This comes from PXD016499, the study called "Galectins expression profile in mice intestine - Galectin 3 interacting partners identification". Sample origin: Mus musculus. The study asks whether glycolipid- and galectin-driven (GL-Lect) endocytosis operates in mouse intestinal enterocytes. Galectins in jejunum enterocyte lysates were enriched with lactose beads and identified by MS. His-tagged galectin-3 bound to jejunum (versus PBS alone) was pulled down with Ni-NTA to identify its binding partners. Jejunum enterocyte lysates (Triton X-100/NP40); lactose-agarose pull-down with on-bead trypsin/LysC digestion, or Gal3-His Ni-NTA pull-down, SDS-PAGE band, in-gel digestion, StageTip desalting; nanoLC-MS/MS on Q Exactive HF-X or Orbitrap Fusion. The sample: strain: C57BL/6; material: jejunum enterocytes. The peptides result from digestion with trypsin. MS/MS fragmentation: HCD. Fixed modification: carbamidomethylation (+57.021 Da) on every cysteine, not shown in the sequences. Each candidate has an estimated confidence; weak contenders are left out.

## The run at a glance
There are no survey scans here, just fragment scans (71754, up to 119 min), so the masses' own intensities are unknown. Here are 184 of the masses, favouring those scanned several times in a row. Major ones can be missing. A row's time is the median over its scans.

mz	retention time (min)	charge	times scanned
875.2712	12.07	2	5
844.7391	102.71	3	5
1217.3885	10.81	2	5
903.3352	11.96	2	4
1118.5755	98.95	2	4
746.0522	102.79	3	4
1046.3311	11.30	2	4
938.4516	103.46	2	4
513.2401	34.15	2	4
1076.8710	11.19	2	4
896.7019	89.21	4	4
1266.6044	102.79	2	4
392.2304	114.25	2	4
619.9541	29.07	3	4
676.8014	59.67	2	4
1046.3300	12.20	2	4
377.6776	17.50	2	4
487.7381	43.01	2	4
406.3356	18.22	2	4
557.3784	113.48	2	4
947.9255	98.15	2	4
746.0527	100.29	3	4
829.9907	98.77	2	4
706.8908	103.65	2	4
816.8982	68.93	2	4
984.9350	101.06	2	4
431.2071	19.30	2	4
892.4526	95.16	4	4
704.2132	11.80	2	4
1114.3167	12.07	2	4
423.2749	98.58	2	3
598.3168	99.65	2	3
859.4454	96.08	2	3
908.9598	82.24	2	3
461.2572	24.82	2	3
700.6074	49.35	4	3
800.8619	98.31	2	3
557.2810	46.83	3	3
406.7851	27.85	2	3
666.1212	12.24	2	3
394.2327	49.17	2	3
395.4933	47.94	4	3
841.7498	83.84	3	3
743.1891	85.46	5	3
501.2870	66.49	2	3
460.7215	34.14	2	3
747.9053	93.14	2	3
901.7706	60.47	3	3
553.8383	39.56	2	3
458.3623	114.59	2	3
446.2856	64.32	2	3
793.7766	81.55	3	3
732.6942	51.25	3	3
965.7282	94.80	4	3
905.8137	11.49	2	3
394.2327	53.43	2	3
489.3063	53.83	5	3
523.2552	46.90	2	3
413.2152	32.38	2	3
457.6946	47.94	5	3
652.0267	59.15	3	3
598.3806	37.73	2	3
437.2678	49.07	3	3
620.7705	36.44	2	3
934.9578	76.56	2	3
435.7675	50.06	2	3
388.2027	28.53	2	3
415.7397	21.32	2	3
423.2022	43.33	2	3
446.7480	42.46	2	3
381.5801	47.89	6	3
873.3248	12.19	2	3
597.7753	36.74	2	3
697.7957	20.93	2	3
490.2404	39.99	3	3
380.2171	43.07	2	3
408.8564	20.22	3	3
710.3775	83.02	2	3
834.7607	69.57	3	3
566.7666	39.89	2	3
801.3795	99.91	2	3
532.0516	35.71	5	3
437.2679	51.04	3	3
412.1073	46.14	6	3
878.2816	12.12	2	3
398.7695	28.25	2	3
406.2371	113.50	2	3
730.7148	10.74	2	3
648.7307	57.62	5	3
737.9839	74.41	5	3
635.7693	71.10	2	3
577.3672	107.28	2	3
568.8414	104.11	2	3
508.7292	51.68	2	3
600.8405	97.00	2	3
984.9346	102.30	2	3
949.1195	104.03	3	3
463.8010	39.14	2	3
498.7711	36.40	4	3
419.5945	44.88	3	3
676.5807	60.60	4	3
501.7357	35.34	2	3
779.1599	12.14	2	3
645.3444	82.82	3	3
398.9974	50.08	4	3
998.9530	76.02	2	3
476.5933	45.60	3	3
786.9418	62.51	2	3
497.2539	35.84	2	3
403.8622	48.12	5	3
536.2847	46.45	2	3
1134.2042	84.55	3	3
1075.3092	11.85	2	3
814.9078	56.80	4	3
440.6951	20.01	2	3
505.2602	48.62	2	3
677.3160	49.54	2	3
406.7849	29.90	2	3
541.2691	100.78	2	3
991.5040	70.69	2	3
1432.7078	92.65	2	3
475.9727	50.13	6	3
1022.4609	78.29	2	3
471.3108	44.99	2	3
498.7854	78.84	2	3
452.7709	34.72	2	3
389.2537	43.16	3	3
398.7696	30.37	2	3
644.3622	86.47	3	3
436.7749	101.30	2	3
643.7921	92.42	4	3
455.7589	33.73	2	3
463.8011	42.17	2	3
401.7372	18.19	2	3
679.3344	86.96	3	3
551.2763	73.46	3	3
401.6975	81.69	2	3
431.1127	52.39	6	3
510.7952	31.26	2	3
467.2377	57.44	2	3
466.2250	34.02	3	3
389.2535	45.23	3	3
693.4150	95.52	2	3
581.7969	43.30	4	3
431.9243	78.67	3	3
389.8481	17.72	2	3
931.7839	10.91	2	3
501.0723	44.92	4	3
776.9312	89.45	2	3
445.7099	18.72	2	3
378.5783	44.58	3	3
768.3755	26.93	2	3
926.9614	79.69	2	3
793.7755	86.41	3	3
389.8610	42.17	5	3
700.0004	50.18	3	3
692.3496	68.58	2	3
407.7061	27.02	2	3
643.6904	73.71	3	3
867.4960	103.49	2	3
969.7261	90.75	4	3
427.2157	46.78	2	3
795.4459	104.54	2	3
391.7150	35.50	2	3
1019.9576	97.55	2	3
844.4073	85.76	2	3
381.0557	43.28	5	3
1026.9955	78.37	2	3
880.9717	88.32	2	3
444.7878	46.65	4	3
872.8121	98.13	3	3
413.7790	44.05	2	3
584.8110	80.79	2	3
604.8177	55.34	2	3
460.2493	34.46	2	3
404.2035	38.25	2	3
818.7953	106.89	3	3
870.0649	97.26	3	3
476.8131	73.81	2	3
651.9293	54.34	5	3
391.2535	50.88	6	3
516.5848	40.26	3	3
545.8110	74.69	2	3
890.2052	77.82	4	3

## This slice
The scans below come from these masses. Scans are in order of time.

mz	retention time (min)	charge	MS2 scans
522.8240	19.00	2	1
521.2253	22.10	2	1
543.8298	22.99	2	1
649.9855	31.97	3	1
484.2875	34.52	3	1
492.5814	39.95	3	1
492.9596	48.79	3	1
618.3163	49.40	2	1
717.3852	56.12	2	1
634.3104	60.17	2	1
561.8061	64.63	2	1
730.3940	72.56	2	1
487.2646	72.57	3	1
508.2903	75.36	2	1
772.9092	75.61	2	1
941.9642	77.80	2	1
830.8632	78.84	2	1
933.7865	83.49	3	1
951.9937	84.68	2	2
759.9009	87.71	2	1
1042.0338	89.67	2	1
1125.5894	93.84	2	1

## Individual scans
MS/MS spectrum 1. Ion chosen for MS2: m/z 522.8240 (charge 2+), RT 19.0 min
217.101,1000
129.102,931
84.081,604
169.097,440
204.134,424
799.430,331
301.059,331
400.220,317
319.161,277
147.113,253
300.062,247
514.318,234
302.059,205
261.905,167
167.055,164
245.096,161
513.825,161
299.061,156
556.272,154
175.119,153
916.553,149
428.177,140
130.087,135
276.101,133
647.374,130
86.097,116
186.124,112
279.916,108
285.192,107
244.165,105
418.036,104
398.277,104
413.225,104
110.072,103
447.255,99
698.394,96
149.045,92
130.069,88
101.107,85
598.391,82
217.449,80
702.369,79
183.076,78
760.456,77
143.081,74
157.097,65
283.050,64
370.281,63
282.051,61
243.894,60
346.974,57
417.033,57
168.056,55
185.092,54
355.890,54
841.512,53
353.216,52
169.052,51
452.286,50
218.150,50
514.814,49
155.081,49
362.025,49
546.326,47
Match: KGVITVKDGK (0.99)
Fragment ions: immonium K-NH3 (84.081), immonium L/I (86.097), a1 (101.107), y1-H2O (129.102), y1-NH3 (130.087), y1 (147.113), b2-NH3 (169.097), b2 (186.124), y2 (204.134), b3 (285.192), y3 (319.161), a4 (370.281), b4 (398.277), VKDG internal (400.220), y4 (447.255), y5 (546.326), b6 (598.391), y6 (647.374), y7 (760.456), b8 (841.512), y9 (916.553)

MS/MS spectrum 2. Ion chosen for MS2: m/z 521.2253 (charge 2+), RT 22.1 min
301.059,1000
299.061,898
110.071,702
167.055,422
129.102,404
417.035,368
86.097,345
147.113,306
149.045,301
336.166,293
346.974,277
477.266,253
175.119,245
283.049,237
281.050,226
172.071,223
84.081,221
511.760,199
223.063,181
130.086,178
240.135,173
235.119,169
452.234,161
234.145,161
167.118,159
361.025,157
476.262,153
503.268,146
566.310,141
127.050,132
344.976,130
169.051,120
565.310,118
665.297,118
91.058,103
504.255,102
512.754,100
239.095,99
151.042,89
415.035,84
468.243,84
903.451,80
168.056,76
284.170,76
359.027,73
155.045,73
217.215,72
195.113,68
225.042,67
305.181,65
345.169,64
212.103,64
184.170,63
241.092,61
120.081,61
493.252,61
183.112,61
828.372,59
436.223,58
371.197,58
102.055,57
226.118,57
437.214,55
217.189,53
Match: ASAM[Oxidation]GDGNFR (0.90)
Fragment ions: immonium F (120.081), y1 (175.119), b3-H2O (212.103), y3 (436.223), y4 (493.252), y6 (665.297)

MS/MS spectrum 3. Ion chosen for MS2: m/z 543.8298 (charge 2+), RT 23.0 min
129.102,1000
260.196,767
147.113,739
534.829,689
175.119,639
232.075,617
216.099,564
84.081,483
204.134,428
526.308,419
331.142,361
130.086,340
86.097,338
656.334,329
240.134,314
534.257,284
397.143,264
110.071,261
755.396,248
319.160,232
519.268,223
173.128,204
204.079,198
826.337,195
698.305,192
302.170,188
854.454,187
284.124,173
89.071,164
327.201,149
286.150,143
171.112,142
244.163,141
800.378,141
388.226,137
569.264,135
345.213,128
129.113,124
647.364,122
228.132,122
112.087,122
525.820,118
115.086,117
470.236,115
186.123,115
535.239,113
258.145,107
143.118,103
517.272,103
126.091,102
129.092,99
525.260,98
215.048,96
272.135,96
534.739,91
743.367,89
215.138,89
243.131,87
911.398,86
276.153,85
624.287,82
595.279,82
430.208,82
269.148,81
Match: [Acetyl]-KGVITVKDGK (0.45); or K[Acetyl]GVITVKDGK (0.45)
The site of the modification is ambiguous.
Fragment ions for the first candidate: immonium K-NH3 (84.081), immonium L/I (86.097), y1-H2O (129.102), y1-NH3 (130.086), a1 (143.118), y1 (147.113), b1 (171.112), y2-H2O (186.123), y2 (204.134), b2 (228.132), y3 (319.160), b3 (327.201), precursor-H2O^2 (534.829), y6 (647.364)

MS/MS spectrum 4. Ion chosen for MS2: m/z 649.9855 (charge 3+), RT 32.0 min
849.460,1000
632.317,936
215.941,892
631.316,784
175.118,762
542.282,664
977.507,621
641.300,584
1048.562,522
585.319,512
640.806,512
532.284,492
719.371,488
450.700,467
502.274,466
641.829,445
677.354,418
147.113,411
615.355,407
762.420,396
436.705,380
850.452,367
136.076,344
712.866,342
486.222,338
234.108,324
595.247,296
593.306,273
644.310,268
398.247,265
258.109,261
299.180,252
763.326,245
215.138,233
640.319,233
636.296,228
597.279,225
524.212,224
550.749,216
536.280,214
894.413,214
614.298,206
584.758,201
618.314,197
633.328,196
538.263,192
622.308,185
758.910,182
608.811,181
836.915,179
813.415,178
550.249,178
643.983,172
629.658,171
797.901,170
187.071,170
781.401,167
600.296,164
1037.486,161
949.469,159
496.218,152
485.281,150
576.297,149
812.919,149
Match: AGEEHAPAHAQSFLAQQR (0.99)
Fragment ions: y1 (175.118), b3 (258.109), b9^2 (450.700), b10^2 (486.222), y4 (502.274), b5 (524.212), b11^2 (550.249), b11^2+i (550.749), b12-H2O^2 (584.758), y10^2 (593.306), b6 (595.247), y5 (615.355), precursor-H2O^3 (643.983), precursor-NH3^3 (644.310), y12^2 (677.354), y13^2 (712.866), y6 (762.420), b8 (763.326), y14^2 (781.401), y15-H2O^2 (836.915), y7 (849.460), y8 (977.507), y9 (1048.562)

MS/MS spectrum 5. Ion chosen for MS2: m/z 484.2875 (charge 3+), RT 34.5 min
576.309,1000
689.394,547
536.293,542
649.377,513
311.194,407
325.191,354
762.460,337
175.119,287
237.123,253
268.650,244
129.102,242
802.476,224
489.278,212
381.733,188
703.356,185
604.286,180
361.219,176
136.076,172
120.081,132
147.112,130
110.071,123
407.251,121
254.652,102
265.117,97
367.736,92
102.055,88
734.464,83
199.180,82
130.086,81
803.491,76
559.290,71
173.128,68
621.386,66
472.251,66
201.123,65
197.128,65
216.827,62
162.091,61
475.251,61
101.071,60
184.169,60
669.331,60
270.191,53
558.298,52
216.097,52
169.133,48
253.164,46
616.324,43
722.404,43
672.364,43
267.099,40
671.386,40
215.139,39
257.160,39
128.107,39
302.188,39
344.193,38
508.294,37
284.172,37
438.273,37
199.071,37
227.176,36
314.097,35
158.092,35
Match: LRHEILLSQSVR (0.99)
Fragment ions: immonium Q (101.071), immonium E (102.055), immonium H (110.071), y1-NH3 (158.092), LS-CO internal (173.128), y1 (175.119), IL-CO internal (199.180), LS internal (201.123), SQ internal (216.097), IL internal (227.176), b2-NH3 (253.164), y2-NH3 (257.160), b4^2 (268.650), b2 (270.191), b5^2 (325.191), y3-NH3 (344.193), y3 (361.219), b6^2 (381.733), b3 (407.251), b7^2 (438.273), y4-NH3 (472.251), y4 (489.278), a4 (508.294), b4 (536.293), y5-H2O (558.298), y5 (576.309), a5 (621.386), b5 (649.377), y6-H2O (671.386), y6-NH3 (672.364), y6 (689.394), a6 (734.464), b6 (762.460), y7 (802.476)

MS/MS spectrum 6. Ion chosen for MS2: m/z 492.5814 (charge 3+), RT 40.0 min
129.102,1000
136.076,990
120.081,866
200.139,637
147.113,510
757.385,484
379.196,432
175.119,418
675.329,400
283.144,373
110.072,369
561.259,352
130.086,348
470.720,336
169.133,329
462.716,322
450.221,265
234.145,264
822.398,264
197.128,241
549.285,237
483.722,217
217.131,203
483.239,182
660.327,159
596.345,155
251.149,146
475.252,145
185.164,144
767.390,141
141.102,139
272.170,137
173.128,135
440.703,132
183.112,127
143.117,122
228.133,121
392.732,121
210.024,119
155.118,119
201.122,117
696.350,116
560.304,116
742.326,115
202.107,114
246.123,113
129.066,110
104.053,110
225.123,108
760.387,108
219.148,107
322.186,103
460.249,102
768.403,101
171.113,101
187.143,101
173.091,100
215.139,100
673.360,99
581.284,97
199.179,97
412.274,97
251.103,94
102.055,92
Match: LHAQMQAFVSESK (0.99)
Fragment ions: immonium E (102.055), immonium M (104.053), immonium H (110.072), immonium F (120.081), y1-H2O (129.102), y1-NH3 (130.086), y1 (147.113), y3-H2O^2 (173.091), y2 (234.145), b2 (251.149), b3 (322.186), y4 (450.221), y5 (549.285), b5 (581.284), y6 (696.350), y7 (767.390)

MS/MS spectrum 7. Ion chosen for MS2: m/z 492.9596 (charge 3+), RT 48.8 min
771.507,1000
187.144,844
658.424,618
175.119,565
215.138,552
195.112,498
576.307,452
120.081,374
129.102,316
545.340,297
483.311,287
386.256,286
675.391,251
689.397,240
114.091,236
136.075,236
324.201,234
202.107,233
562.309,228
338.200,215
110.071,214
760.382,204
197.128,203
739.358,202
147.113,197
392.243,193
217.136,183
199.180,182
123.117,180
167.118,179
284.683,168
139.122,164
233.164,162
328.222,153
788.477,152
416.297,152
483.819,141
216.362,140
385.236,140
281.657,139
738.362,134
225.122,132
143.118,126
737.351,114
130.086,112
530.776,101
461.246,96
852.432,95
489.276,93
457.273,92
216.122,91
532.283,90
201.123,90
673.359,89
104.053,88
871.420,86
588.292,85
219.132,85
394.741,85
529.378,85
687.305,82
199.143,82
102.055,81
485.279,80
Match: [Delta:H(2)C(2)]-LRHEILLSQSVR (0.45)
Fragment ions: immonium E (102.055), immonium H (110.071), y1 (175.119), b3^2 (217.136), b4^2 (281.657), b5^2 (338.200), b6^2 (394.741), y4 (489.276), b4 (562.309), y5 (576.307), b5 (675.391), y6 (689.397), b6 (788.477)

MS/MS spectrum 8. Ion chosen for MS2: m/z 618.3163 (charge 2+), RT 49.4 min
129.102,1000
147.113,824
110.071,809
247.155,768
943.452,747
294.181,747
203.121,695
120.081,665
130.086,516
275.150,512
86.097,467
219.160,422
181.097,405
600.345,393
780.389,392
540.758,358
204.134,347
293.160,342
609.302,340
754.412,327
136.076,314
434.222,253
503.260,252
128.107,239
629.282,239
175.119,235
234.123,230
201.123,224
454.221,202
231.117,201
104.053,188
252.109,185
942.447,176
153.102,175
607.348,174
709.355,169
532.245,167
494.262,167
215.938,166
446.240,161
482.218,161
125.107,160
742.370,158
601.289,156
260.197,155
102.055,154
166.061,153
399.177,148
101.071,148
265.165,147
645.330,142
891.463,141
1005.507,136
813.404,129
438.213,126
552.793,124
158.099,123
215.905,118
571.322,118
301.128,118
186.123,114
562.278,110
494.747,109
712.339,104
Match: MVNHFIAEFK (0.99)
Fragment ions: immonium L/I (86.097), immonium E (102.055), immonium M (104.053), immonium H (110.071), immonium F (120.081), y1-H2O (129.102), y1-NH3 (130.086), y1 (147.113), a2 (203.121), b2 (231.117), NH internal (252.109), y2 (294.181), NHF internal (399.177), y7^2 (446.240), a4 (454.221), b4 (482.218), y4 (494.262), y8-NH3^2 (494.747), y8^2 (503.260), y9^2 (552.793), a5 (601.289), y5 (607.348), precursor-H2O^2 (609.302), b5 (629.282), b6 (742.370), y6 (754.412), b7 (813.404), y7 (891.463), b8 (942.447), y8 (1005.507)

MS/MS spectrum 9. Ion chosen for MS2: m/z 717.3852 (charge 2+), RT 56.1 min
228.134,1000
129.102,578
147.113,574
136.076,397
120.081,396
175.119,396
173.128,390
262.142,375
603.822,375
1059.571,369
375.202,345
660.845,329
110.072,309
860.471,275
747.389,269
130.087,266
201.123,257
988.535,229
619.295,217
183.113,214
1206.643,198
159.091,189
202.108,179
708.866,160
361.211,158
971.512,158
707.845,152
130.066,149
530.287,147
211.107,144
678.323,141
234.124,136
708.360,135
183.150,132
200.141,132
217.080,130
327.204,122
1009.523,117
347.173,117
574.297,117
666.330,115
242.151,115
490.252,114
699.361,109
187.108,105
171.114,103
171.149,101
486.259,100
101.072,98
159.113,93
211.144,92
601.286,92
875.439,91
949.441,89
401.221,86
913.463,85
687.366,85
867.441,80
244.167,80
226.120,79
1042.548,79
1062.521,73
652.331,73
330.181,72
Match: LNFAQLKEEVDK (0.99)
Fragment ions: immonium Q (101.072), immonium F (120.081), y1-H2O (129.102), y1-NH3 (130.087), y1 (147.113), a2 (200.141), b2-NH3 (211.107), b2 (228.134), QL internal (242.151), y2 (262.142), FAQ internal (347.173), y3 (361.211), b3 (375.202), y8-NH3^2 (486.259), y4 (490.252), y9^2 (530.287), b5 (574.297), y5-H2O (601.286), y10^2 (603.822), y5 (619.295), y11-NH3^2 (652.331), y11^2 (660.845), precursor-NH3^2 (708.866), y6 (747.389), y7 (860.471), y8-NH3 (971.512), y8 (988.535), y9-NH3 (1042.548), y9 (1059.571), y10 (1206.643)

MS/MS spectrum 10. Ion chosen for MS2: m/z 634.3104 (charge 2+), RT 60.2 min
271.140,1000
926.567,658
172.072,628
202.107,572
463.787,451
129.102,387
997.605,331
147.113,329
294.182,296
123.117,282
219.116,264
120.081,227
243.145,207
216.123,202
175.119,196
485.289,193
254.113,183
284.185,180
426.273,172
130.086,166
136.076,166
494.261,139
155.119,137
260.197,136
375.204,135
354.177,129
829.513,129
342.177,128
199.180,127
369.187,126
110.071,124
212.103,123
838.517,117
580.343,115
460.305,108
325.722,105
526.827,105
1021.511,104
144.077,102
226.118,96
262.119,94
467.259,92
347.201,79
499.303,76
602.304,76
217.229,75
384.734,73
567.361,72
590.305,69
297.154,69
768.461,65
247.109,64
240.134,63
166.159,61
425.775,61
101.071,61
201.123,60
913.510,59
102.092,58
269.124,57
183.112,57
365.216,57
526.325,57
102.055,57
Match: M[Oxidation]VNH[Oxidation]FIAEFK (0.40)
Fragment ions: immonium E (102.055), immonium H (110.071), immonium F (120.081), y1-H2O (129.102), y1-NH3 (130.086), y1 (147.113), b2-CH4SO (183.112), a2 (219.116), b2 (247.109), y2 (294.182), b3-CH4SO (297.154), y4 (494.261), y8 (1021.511)

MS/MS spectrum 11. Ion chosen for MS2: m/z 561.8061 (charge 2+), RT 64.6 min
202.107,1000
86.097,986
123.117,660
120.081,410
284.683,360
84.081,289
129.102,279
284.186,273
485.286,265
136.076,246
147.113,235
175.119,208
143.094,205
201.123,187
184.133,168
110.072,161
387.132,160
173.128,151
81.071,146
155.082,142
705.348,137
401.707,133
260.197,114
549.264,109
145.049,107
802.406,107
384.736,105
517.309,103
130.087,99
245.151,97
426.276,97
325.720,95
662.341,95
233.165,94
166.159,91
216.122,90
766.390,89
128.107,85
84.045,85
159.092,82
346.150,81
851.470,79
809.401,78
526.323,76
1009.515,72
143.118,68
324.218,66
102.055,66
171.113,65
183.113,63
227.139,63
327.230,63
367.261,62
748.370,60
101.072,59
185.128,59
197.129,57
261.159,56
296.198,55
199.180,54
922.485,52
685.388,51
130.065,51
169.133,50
Match: ISLFSEEGLK (0.99)
Fragment ions: immonium E-H2O (84.045), immonium K-NH3 (84.081), immonium L/I (86.097), immonium E (102.055), immonium F (120.081), y1-H2O (129.102), y1-NH3 (130.087), y1 (147.113), a2 (173.128), b2-H2O (183.113), b2 (201.123), y2 (260.197), b3-H2O (296.198), y6 (662.341), y7 (809.401), y8 (922.485), y9 (1009.515)

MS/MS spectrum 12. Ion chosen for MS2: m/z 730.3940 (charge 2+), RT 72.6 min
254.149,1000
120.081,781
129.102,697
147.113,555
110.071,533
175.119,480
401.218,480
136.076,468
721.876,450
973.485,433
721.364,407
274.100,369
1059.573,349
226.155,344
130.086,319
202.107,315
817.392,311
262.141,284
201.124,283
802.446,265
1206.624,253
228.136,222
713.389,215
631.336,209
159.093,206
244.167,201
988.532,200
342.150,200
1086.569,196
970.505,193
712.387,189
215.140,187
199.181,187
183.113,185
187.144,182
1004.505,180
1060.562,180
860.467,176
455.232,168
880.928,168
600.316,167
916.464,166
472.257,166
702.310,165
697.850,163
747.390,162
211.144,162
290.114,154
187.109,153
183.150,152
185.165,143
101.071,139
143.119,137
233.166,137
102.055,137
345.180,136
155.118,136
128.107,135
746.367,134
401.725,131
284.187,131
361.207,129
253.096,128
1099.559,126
Against scan 9, this peptide measures about 26.02 Da heavier. Recurring here: scan 9's y1, y2, y3, y6, y7, y8, y9 and y10. Moved by the same mass: that scan's b2 to 254.149, b3 to 401.218, b5 to 600.316.
Match: [Delta:H(2)C(2)]-LNFAQLKEEVDK (0.90)
Fragment ions: immonium Q (101.071), immonium E (102.055), immonium F (120.081), y1-H2O (129.102), y1-NH3 (130.086), y1 (147.113), a2 (226.155), b2 (254.149), y2 (262.141), y3 (361.207), b3 (401.218), b4-NH3 (455.232), b4 (472.257), b5 (600.316), b6 (713.389), precursor-NH3^2 (721.876), y6 (747.390), y7 (860.467), y8-H2O (970.505), y8 (988.532), y9 (1059.573), b9 (1099.559), y10 (1206.624)

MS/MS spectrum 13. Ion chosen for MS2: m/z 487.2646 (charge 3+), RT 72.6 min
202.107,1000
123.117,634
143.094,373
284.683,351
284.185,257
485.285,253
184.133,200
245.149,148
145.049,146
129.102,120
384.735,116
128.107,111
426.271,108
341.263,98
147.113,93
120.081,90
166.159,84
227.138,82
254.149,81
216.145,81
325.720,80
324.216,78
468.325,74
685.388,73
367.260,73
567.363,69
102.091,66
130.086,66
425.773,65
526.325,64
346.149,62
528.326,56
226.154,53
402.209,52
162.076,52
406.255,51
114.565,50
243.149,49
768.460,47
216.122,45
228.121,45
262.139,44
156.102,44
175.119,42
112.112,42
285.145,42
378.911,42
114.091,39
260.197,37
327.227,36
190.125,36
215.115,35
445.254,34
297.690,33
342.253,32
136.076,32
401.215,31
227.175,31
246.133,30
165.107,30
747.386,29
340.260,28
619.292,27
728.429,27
Match: [Delta:H(2)C(2)]-LNFAQLKEEVDK (0.40)
Fragment ions: a1 (112.112), immonium F (120.081), y1-H2O (129.102), y1-NH3 (130.086), y1 (147.113), a2 (226.154), b2 (254.149), y2 (262.139), b3 (401.215), y5 (619.292), y6 (747.386)

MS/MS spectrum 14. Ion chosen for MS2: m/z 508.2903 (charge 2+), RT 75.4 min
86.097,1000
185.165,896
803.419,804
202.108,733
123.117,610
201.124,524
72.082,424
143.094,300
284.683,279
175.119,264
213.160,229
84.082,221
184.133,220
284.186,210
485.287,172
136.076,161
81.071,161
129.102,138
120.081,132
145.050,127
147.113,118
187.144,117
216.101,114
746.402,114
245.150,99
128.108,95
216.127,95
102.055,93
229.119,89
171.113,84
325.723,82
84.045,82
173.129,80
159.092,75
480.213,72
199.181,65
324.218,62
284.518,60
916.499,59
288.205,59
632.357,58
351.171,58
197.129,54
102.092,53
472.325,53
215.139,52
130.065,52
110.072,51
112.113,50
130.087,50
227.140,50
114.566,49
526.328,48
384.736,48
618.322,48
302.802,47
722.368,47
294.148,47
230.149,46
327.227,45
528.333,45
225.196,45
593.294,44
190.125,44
Match: VLGGGCALLR (0.99)
Fragment ions: immonium V (72.082), immonium L/I (86.097), y1 (175.119), a2 (185.165), b2 (213.160), y2 (288.205), y4 (472.325), y5 (632.357), y7 (746.402), y8 (803.419), y9 (916.499)

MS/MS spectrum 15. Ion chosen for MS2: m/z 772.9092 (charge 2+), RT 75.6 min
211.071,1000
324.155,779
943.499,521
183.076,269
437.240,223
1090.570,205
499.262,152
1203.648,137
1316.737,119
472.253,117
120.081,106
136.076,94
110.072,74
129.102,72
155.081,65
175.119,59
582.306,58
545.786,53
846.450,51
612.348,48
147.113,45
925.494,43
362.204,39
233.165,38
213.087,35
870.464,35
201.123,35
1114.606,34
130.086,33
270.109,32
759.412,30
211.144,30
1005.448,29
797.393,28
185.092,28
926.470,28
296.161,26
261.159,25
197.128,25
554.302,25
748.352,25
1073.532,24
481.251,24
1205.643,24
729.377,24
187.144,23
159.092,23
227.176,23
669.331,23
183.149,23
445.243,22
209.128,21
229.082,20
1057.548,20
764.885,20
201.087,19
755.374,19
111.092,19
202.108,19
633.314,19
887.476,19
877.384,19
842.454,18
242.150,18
Match: [Acetyl]-DAILFPSFIHSQK (0.40); or [Acetyl]-DALLFPSFIHSQK (0.40)
The sequence fits with Ile and with Leu.
Fragment ions for the first candidate: immonium H (110.072), immonium F (120.081), y1-H2O (129.102), y1-NH3 (130.086), y1 (147.113), PS internal (185.092), a2 (201.087), b2-H2O (211.071), IL internal (227.176), b2 (229.082), LF-CO internal (233.165), LF internal (261.159), b3-H2O (324.155), y3 (362.204), b4-H2O (437.240), LFPS internal (445.243), y8^2 (472.253), y4-H2O (481.251), y4 (499.262), y9^2 (545.786), PSFIH internal (582.306), y5 (612.348), PSFIHS internal (669.331), y6 (759.412), y7 (846.450), y8-H2O (925.494), y8-NH3 (926.470), y8 (943.499), y9-NH3 (1073.532), y9 (1090.570), y10 (1203.648), y11 (1316.737)

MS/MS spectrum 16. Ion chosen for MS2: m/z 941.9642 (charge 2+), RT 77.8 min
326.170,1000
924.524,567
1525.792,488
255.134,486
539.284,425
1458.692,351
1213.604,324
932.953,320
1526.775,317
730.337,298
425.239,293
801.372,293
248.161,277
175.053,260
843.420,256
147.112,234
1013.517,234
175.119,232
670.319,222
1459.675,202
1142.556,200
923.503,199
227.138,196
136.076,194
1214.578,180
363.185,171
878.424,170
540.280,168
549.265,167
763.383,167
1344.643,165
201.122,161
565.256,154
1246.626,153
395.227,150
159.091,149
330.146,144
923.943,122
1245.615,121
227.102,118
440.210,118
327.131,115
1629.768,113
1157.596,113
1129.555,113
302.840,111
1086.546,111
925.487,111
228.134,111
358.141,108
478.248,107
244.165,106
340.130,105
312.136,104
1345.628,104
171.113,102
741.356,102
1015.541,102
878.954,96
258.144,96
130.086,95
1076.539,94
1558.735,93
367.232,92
Match: [Delta:H(2)C(2)]-VEAVNMAEGIIHDTETK (0.90)
Fragment ions: y1-NH3 (130.086), y1 (147.112), AV internal (171.113), a2 (227.138), y2 (248.161), b2 (255.134), b3 (326.170), b4 (425.239), y4 (478.248), b5 (539.284), b6 (670.319), y6 (730.337), b7 (741.356), y7 (843.420), precursor-H2O^2 (932.953), y9 (1013.517), y10 (1142.556), y11 (1213.604), y12 (1344.643), y13 (1458.692)

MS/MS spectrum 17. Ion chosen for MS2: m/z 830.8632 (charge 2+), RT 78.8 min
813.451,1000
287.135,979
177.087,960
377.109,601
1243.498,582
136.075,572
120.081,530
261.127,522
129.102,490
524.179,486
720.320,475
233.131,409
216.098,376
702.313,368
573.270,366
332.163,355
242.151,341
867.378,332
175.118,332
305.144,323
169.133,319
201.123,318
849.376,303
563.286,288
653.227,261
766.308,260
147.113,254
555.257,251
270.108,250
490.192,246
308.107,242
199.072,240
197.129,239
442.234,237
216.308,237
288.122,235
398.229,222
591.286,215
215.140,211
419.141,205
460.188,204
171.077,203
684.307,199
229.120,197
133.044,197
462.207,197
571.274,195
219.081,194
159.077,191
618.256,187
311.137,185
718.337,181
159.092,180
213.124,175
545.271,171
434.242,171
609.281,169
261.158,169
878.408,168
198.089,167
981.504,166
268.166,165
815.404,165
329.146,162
Match: MSGTTLEFCTDIQSA (0.99)
Fragment ions: immonium F (120.081), immonium C(cam) (133.044), y2-H2O (159.077), y2 (177.087), b2 (219.081), y3-H2O (287.135), y3-NH3 (288.122), y3 (305.144), CTD internal (377.109), b5-H2O (460.188), CTDI internal (490.192), FCTD internal (524.179), a6 (563.286), b6-H2O (573.270), b6 (591.286), b7-H2O (702.313), b7 (720.320), b8-H2O (849.376), b8 (867.378), b11 (1243.498)

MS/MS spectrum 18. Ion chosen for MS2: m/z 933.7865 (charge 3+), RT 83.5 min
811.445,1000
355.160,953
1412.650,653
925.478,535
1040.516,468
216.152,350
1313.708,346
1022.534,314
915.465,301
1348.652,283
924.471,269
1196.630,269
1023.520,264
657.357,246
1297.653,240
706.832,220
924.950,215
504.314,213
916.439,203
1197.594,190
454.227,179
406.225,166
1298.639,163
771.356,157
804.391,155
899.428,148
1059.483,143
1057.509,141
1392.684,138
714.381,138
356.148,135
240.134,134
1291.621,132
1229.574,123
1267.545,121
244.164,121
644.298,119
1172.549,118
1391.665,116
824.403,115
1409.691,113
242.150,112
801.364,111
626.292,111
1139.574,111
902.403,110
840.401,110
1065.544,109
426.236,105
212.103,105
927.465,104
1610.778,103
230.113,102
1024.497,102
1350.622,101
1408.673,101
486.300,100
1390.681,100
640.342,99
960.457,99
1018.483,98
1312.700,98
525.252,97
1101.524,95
Match: VQFAPETPGPQPSAETTRHFLMSDR (0.40)
Fragment ions: y14^2 (824.403), b9 (927.465), b10 (1024.497), y24^2 (1350.622), b14-NH3 (1390.681), y11 (1392.684)

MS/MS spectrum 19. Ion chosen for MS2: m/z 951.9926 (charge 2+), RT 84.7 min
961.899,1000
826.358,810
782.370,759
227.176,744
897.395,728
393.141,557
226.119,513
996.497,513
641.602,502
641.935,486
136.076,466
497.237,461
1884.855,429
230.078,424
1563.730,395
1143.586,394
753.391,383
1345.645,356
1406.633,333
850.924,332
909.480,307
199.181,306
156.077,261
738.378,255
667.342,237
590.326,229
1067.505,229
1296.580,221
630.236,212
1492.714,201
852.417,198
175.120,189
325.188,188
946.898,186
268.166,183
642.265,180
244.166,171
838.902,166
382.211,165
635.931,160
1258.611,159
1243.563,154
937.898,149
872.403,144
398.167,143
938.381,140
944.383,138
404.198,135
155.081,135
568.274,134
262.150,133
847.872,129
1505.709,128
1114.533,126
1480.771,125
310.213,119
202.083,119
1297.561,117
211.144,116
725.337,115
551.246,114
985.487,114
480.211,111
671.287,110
Match: ILIPGINDAVAPVTDEEH (0.90)
Fragment ions: y1 (156.077), a2 (199.181), b2 (227.176), IPG internal (268.166), PGIN internal (382.211), PGIND internal (497.237), PGINDA internal (568.274), y5 (630.236), PVTDEE internal (671.287), y15^2 (782.370), y7 (826.358), y8 (897.395), y10 (1067.505), y12 (1296.580), y15 (1563.730)

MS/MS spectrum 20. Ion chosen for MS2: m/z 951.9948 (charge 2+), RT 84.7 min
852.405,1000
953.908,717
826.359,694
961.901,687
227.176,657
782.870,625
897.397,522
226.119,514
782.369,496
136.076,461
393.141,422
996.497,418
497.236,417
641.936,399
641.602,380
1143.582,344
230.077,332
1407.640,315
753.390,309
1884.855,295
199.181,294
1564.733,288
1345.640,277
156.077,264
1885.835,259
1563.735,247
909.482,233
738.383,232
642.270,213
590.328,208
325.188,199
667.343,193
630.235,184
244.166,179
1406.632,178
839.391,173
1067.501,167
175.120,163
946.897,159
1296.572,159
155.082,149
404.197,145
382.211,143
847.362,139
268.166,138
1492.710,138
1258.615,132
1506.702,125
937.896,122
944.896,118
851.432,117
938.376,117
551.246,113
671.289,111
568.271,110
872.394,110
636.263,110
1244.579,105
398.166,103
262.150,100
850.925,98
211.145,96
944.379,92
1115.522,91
Same precursor as scan 19 and at about the same time. Recurring here: scan 19's y1, y5, y7, y8, y10, y12, y15 and y15^2.
Match: ILIPGINDAVAPVTDEEH (0.90)
Fragment ions: y1 (156.077), a2 (199.181), b2 (227.176), IPG internal (268.166), PGIN internal (382.211), PGIND internal (497.236), PGINDA internal (568.271), y5 (630.235), PVTDEE internal (671.289), y15^2 (782.369), y15^2+i (782.870), y7 (826.359), y8 (897.397), y10 (1067.501), y12 (1296.572), y15 (1563.735), y15+i (1564.733)

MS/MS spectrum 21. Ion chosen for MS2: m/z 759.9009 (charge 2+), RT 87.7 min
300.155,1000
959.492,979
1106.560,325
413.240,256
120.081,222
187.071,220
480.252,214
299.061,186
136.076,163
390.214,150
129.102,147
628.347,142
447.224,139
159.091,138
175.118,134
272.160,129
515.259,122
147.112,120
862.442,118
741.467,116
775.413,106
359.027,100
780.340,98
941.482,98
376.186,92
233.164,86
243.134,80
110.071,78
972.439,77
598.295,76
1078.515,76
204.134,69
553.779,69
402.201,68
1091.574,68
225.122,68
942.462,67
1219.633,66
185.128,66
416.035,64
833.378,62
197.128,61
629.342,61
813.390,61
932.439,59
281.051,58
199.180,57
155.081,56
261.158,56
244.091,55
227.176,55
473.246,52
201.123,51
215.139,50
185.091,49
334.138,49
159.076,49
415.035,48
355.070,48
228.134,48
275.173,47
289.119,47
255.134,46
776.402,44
Match: DAILFPSFIH[Oxidation]SQK (0.35); or DALLFPSFIH[Oxidation]SQK (0.35)
The sequence fits with Ile and with Leu.
Fragment ions for the first candidate: immonium H (110.071), immonium F (120.081), y1-H2O (129.102), y1 (147.112), a2 (159.076), PS internal (185.091), AI internal (185.128), b2 (187.071), IL-CO internal (199.180), IL internal (227.176), LF-CO internal (233.164), LF internal (261.158), a3 (272.160), y2 (275.173), b3 (300.155), b4 (413.240), y8^2 (480.252), y4 (515.259), y9^2 (553.779), PSFIH[Oxidation] internal (598.295), y5 (628.347), y6 (775.413), y7 (862.442), y8-H2O (941.482), y8-NH3 (942.462), y8 (959.492), y9 (1106.560), y10 (1219.633)

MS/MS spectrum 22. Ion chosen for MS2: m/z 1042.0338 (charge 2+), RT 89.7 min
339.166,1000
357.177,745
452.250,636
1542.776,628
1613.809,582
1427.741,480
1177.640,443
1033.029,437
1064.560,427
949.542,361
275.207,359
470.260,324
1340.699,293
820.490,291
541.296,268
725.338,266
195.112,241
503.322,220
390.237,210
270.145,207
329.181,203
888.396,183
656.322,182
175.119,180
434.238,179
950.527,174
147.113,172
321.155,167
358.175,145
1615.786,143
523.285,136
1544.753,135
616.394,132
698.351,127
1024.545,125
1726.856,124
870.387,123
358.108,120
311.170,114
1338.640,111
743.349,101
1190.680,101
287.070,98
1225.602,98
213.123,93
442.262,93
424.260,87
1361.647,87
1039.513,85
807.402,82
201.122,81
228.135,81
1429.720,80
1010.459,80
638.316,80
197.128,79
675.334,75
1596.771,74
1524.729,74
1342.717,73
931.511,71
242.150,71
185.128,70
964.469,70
Match: [Acetyl]-LGGSLADSYLDEGFLLDKK (0.90)
Fragment ions: y1 (147.113), a2 (185.128), b2-H2O (195.112), SL internal (201.122), b2 (213.123), a3 (242.150), b3 (270.145), y2 (275.207), a4 (329.181), b4-H2O (339.166), b4 (357.177), y3 (390.237), a5 (442.262), b5-H2O (452.250), b5 (470.260), y4 (503.322), b6-H2O (523.285), b6 (541.296), y5 (616.394), b7-H2O (638.316), b7 (656.322), b8-H2O (725.338), b8 (743.349), y14^2 (807.402), y7 (820.490), b9-H2O (888.396), y8-H2O (931.511), y8 (949.542), y18^2 (964.469), precursor-H2O^2 (1033.029), y9 (1064.560), y10 (1177.640), y11 (1340.699), y12 (1427.741), y13-H2O (1524.729), y13 (1542.776), y14-NH3 (1596.771), y14 (1613.809), y15 (1726.856)

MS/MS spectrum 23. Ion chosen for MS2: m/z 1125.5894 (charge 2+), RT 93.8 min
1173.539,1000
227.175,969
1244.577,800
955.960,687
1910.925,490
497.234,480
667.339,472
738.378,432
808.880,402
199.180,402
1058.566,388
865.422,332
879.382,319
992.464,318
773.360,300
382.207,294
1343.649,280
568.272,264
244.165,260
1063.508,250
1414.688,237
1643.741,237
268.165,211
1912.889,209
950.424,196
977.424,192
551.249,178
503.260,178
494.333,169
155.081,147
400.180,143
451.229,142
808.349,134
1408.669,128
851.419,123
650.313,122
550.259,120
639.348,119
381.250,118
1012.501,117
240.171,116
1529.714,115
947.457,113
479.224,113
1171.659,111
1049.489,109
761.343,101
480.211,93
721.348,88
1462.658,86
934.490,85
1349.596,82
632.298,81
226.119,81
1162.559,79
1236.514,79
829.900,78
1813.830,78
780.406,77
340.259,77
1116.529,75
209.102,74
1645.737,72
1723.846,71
Against scan 20, this peptide measures about 347.19 Da heavier. The peaks in common include scan 20's b2. Moved by the same mass: scan 20's y1 to 503.260 (y4 here), y5 to 977.424 (y8 here), y7 to 1173.539 (y10 here), y8 to 1244.577 (y11 here), y10 to 1414.688 (y13 here).
Match: ILIPGINDAVAPVTDEEHALY (0.99)
Fragment ions: PG internal (155.081), a2 (199.180), HA internal (209.102), b2 (227.175), IPG internal (268.165), b3 (340.259), LIPG internal (381.250), PGIN internal (382.207), GIND internal (400.180), EHAL internal (451.229), b5 (494.333), PGIND internal (497.234), y4 (503.260), PGINDA internal (568.272), y5 (632.298), y6 (761.343), y18-NH3^2 (947.457), y18^2 (955.960), y8 (977.424), y19^2 (1012.501), y10 (1173.539), y11 (1244.577), y12 (1343.649), y13 (1414.688), y14 (1529.714), y15 (1643.741), y18 (1910.925)

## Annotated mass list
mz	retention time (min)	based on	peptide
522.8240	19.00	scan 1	KGVITVKDGK
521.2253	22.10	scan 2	ASAM[Oxidation]GDGNFR
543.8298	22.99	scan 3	[Acetyl]-KGVITVKDGK (site uncertain)
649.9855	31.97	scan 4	AGEEHAPAHAQSFLAQQR
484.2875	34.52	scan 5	LRHEILLSQSVR
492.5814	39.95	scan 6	LHAQMQAFVSESK
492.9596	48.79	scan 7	[Delta:H(2)C(2)]-LRHEILLSQSVR (only a guess)
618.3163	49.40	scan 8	MVNHFIAEFK
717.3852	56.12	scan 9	LNFAQLKEEVDK
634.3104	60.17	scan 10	M[Oxidation]VNH[Oxidation]FIAEFK (only a guess)
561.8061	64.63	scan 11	ISLFSEEGLK
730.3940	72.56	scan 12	[Delta:H(2)C(2)]-LNFAQLKEEVDK
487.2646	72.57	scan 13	[Delta:H(2)C(2)]-LNFAQLKEEVDK (only a guess)
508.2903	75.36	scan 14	VLGGGCALLR
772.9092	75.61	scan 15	[Acetyl]-DAILFPSFIHSQK (only a guess)
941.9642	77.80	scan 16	[Delta:H(2)C(2)]-VEAVNMAEGIIHDTETK
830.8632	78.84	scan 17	MSGTTLEFCTDIQSA
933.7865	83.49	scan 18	VQFAPETPGPQPSAETTRHFLMSDR (only a guess)
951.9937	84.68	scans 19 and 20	ILIPGINDAVAPVTDEEH
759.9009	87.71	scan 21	DAILFPSFIH[Oxidation]SQK (only a guess)
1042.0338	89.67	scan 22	[Acetyl]-LGGSLADSYLDEGFLLDKK
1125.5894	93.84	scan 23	ILIPGINDAVAPVTDEEHALY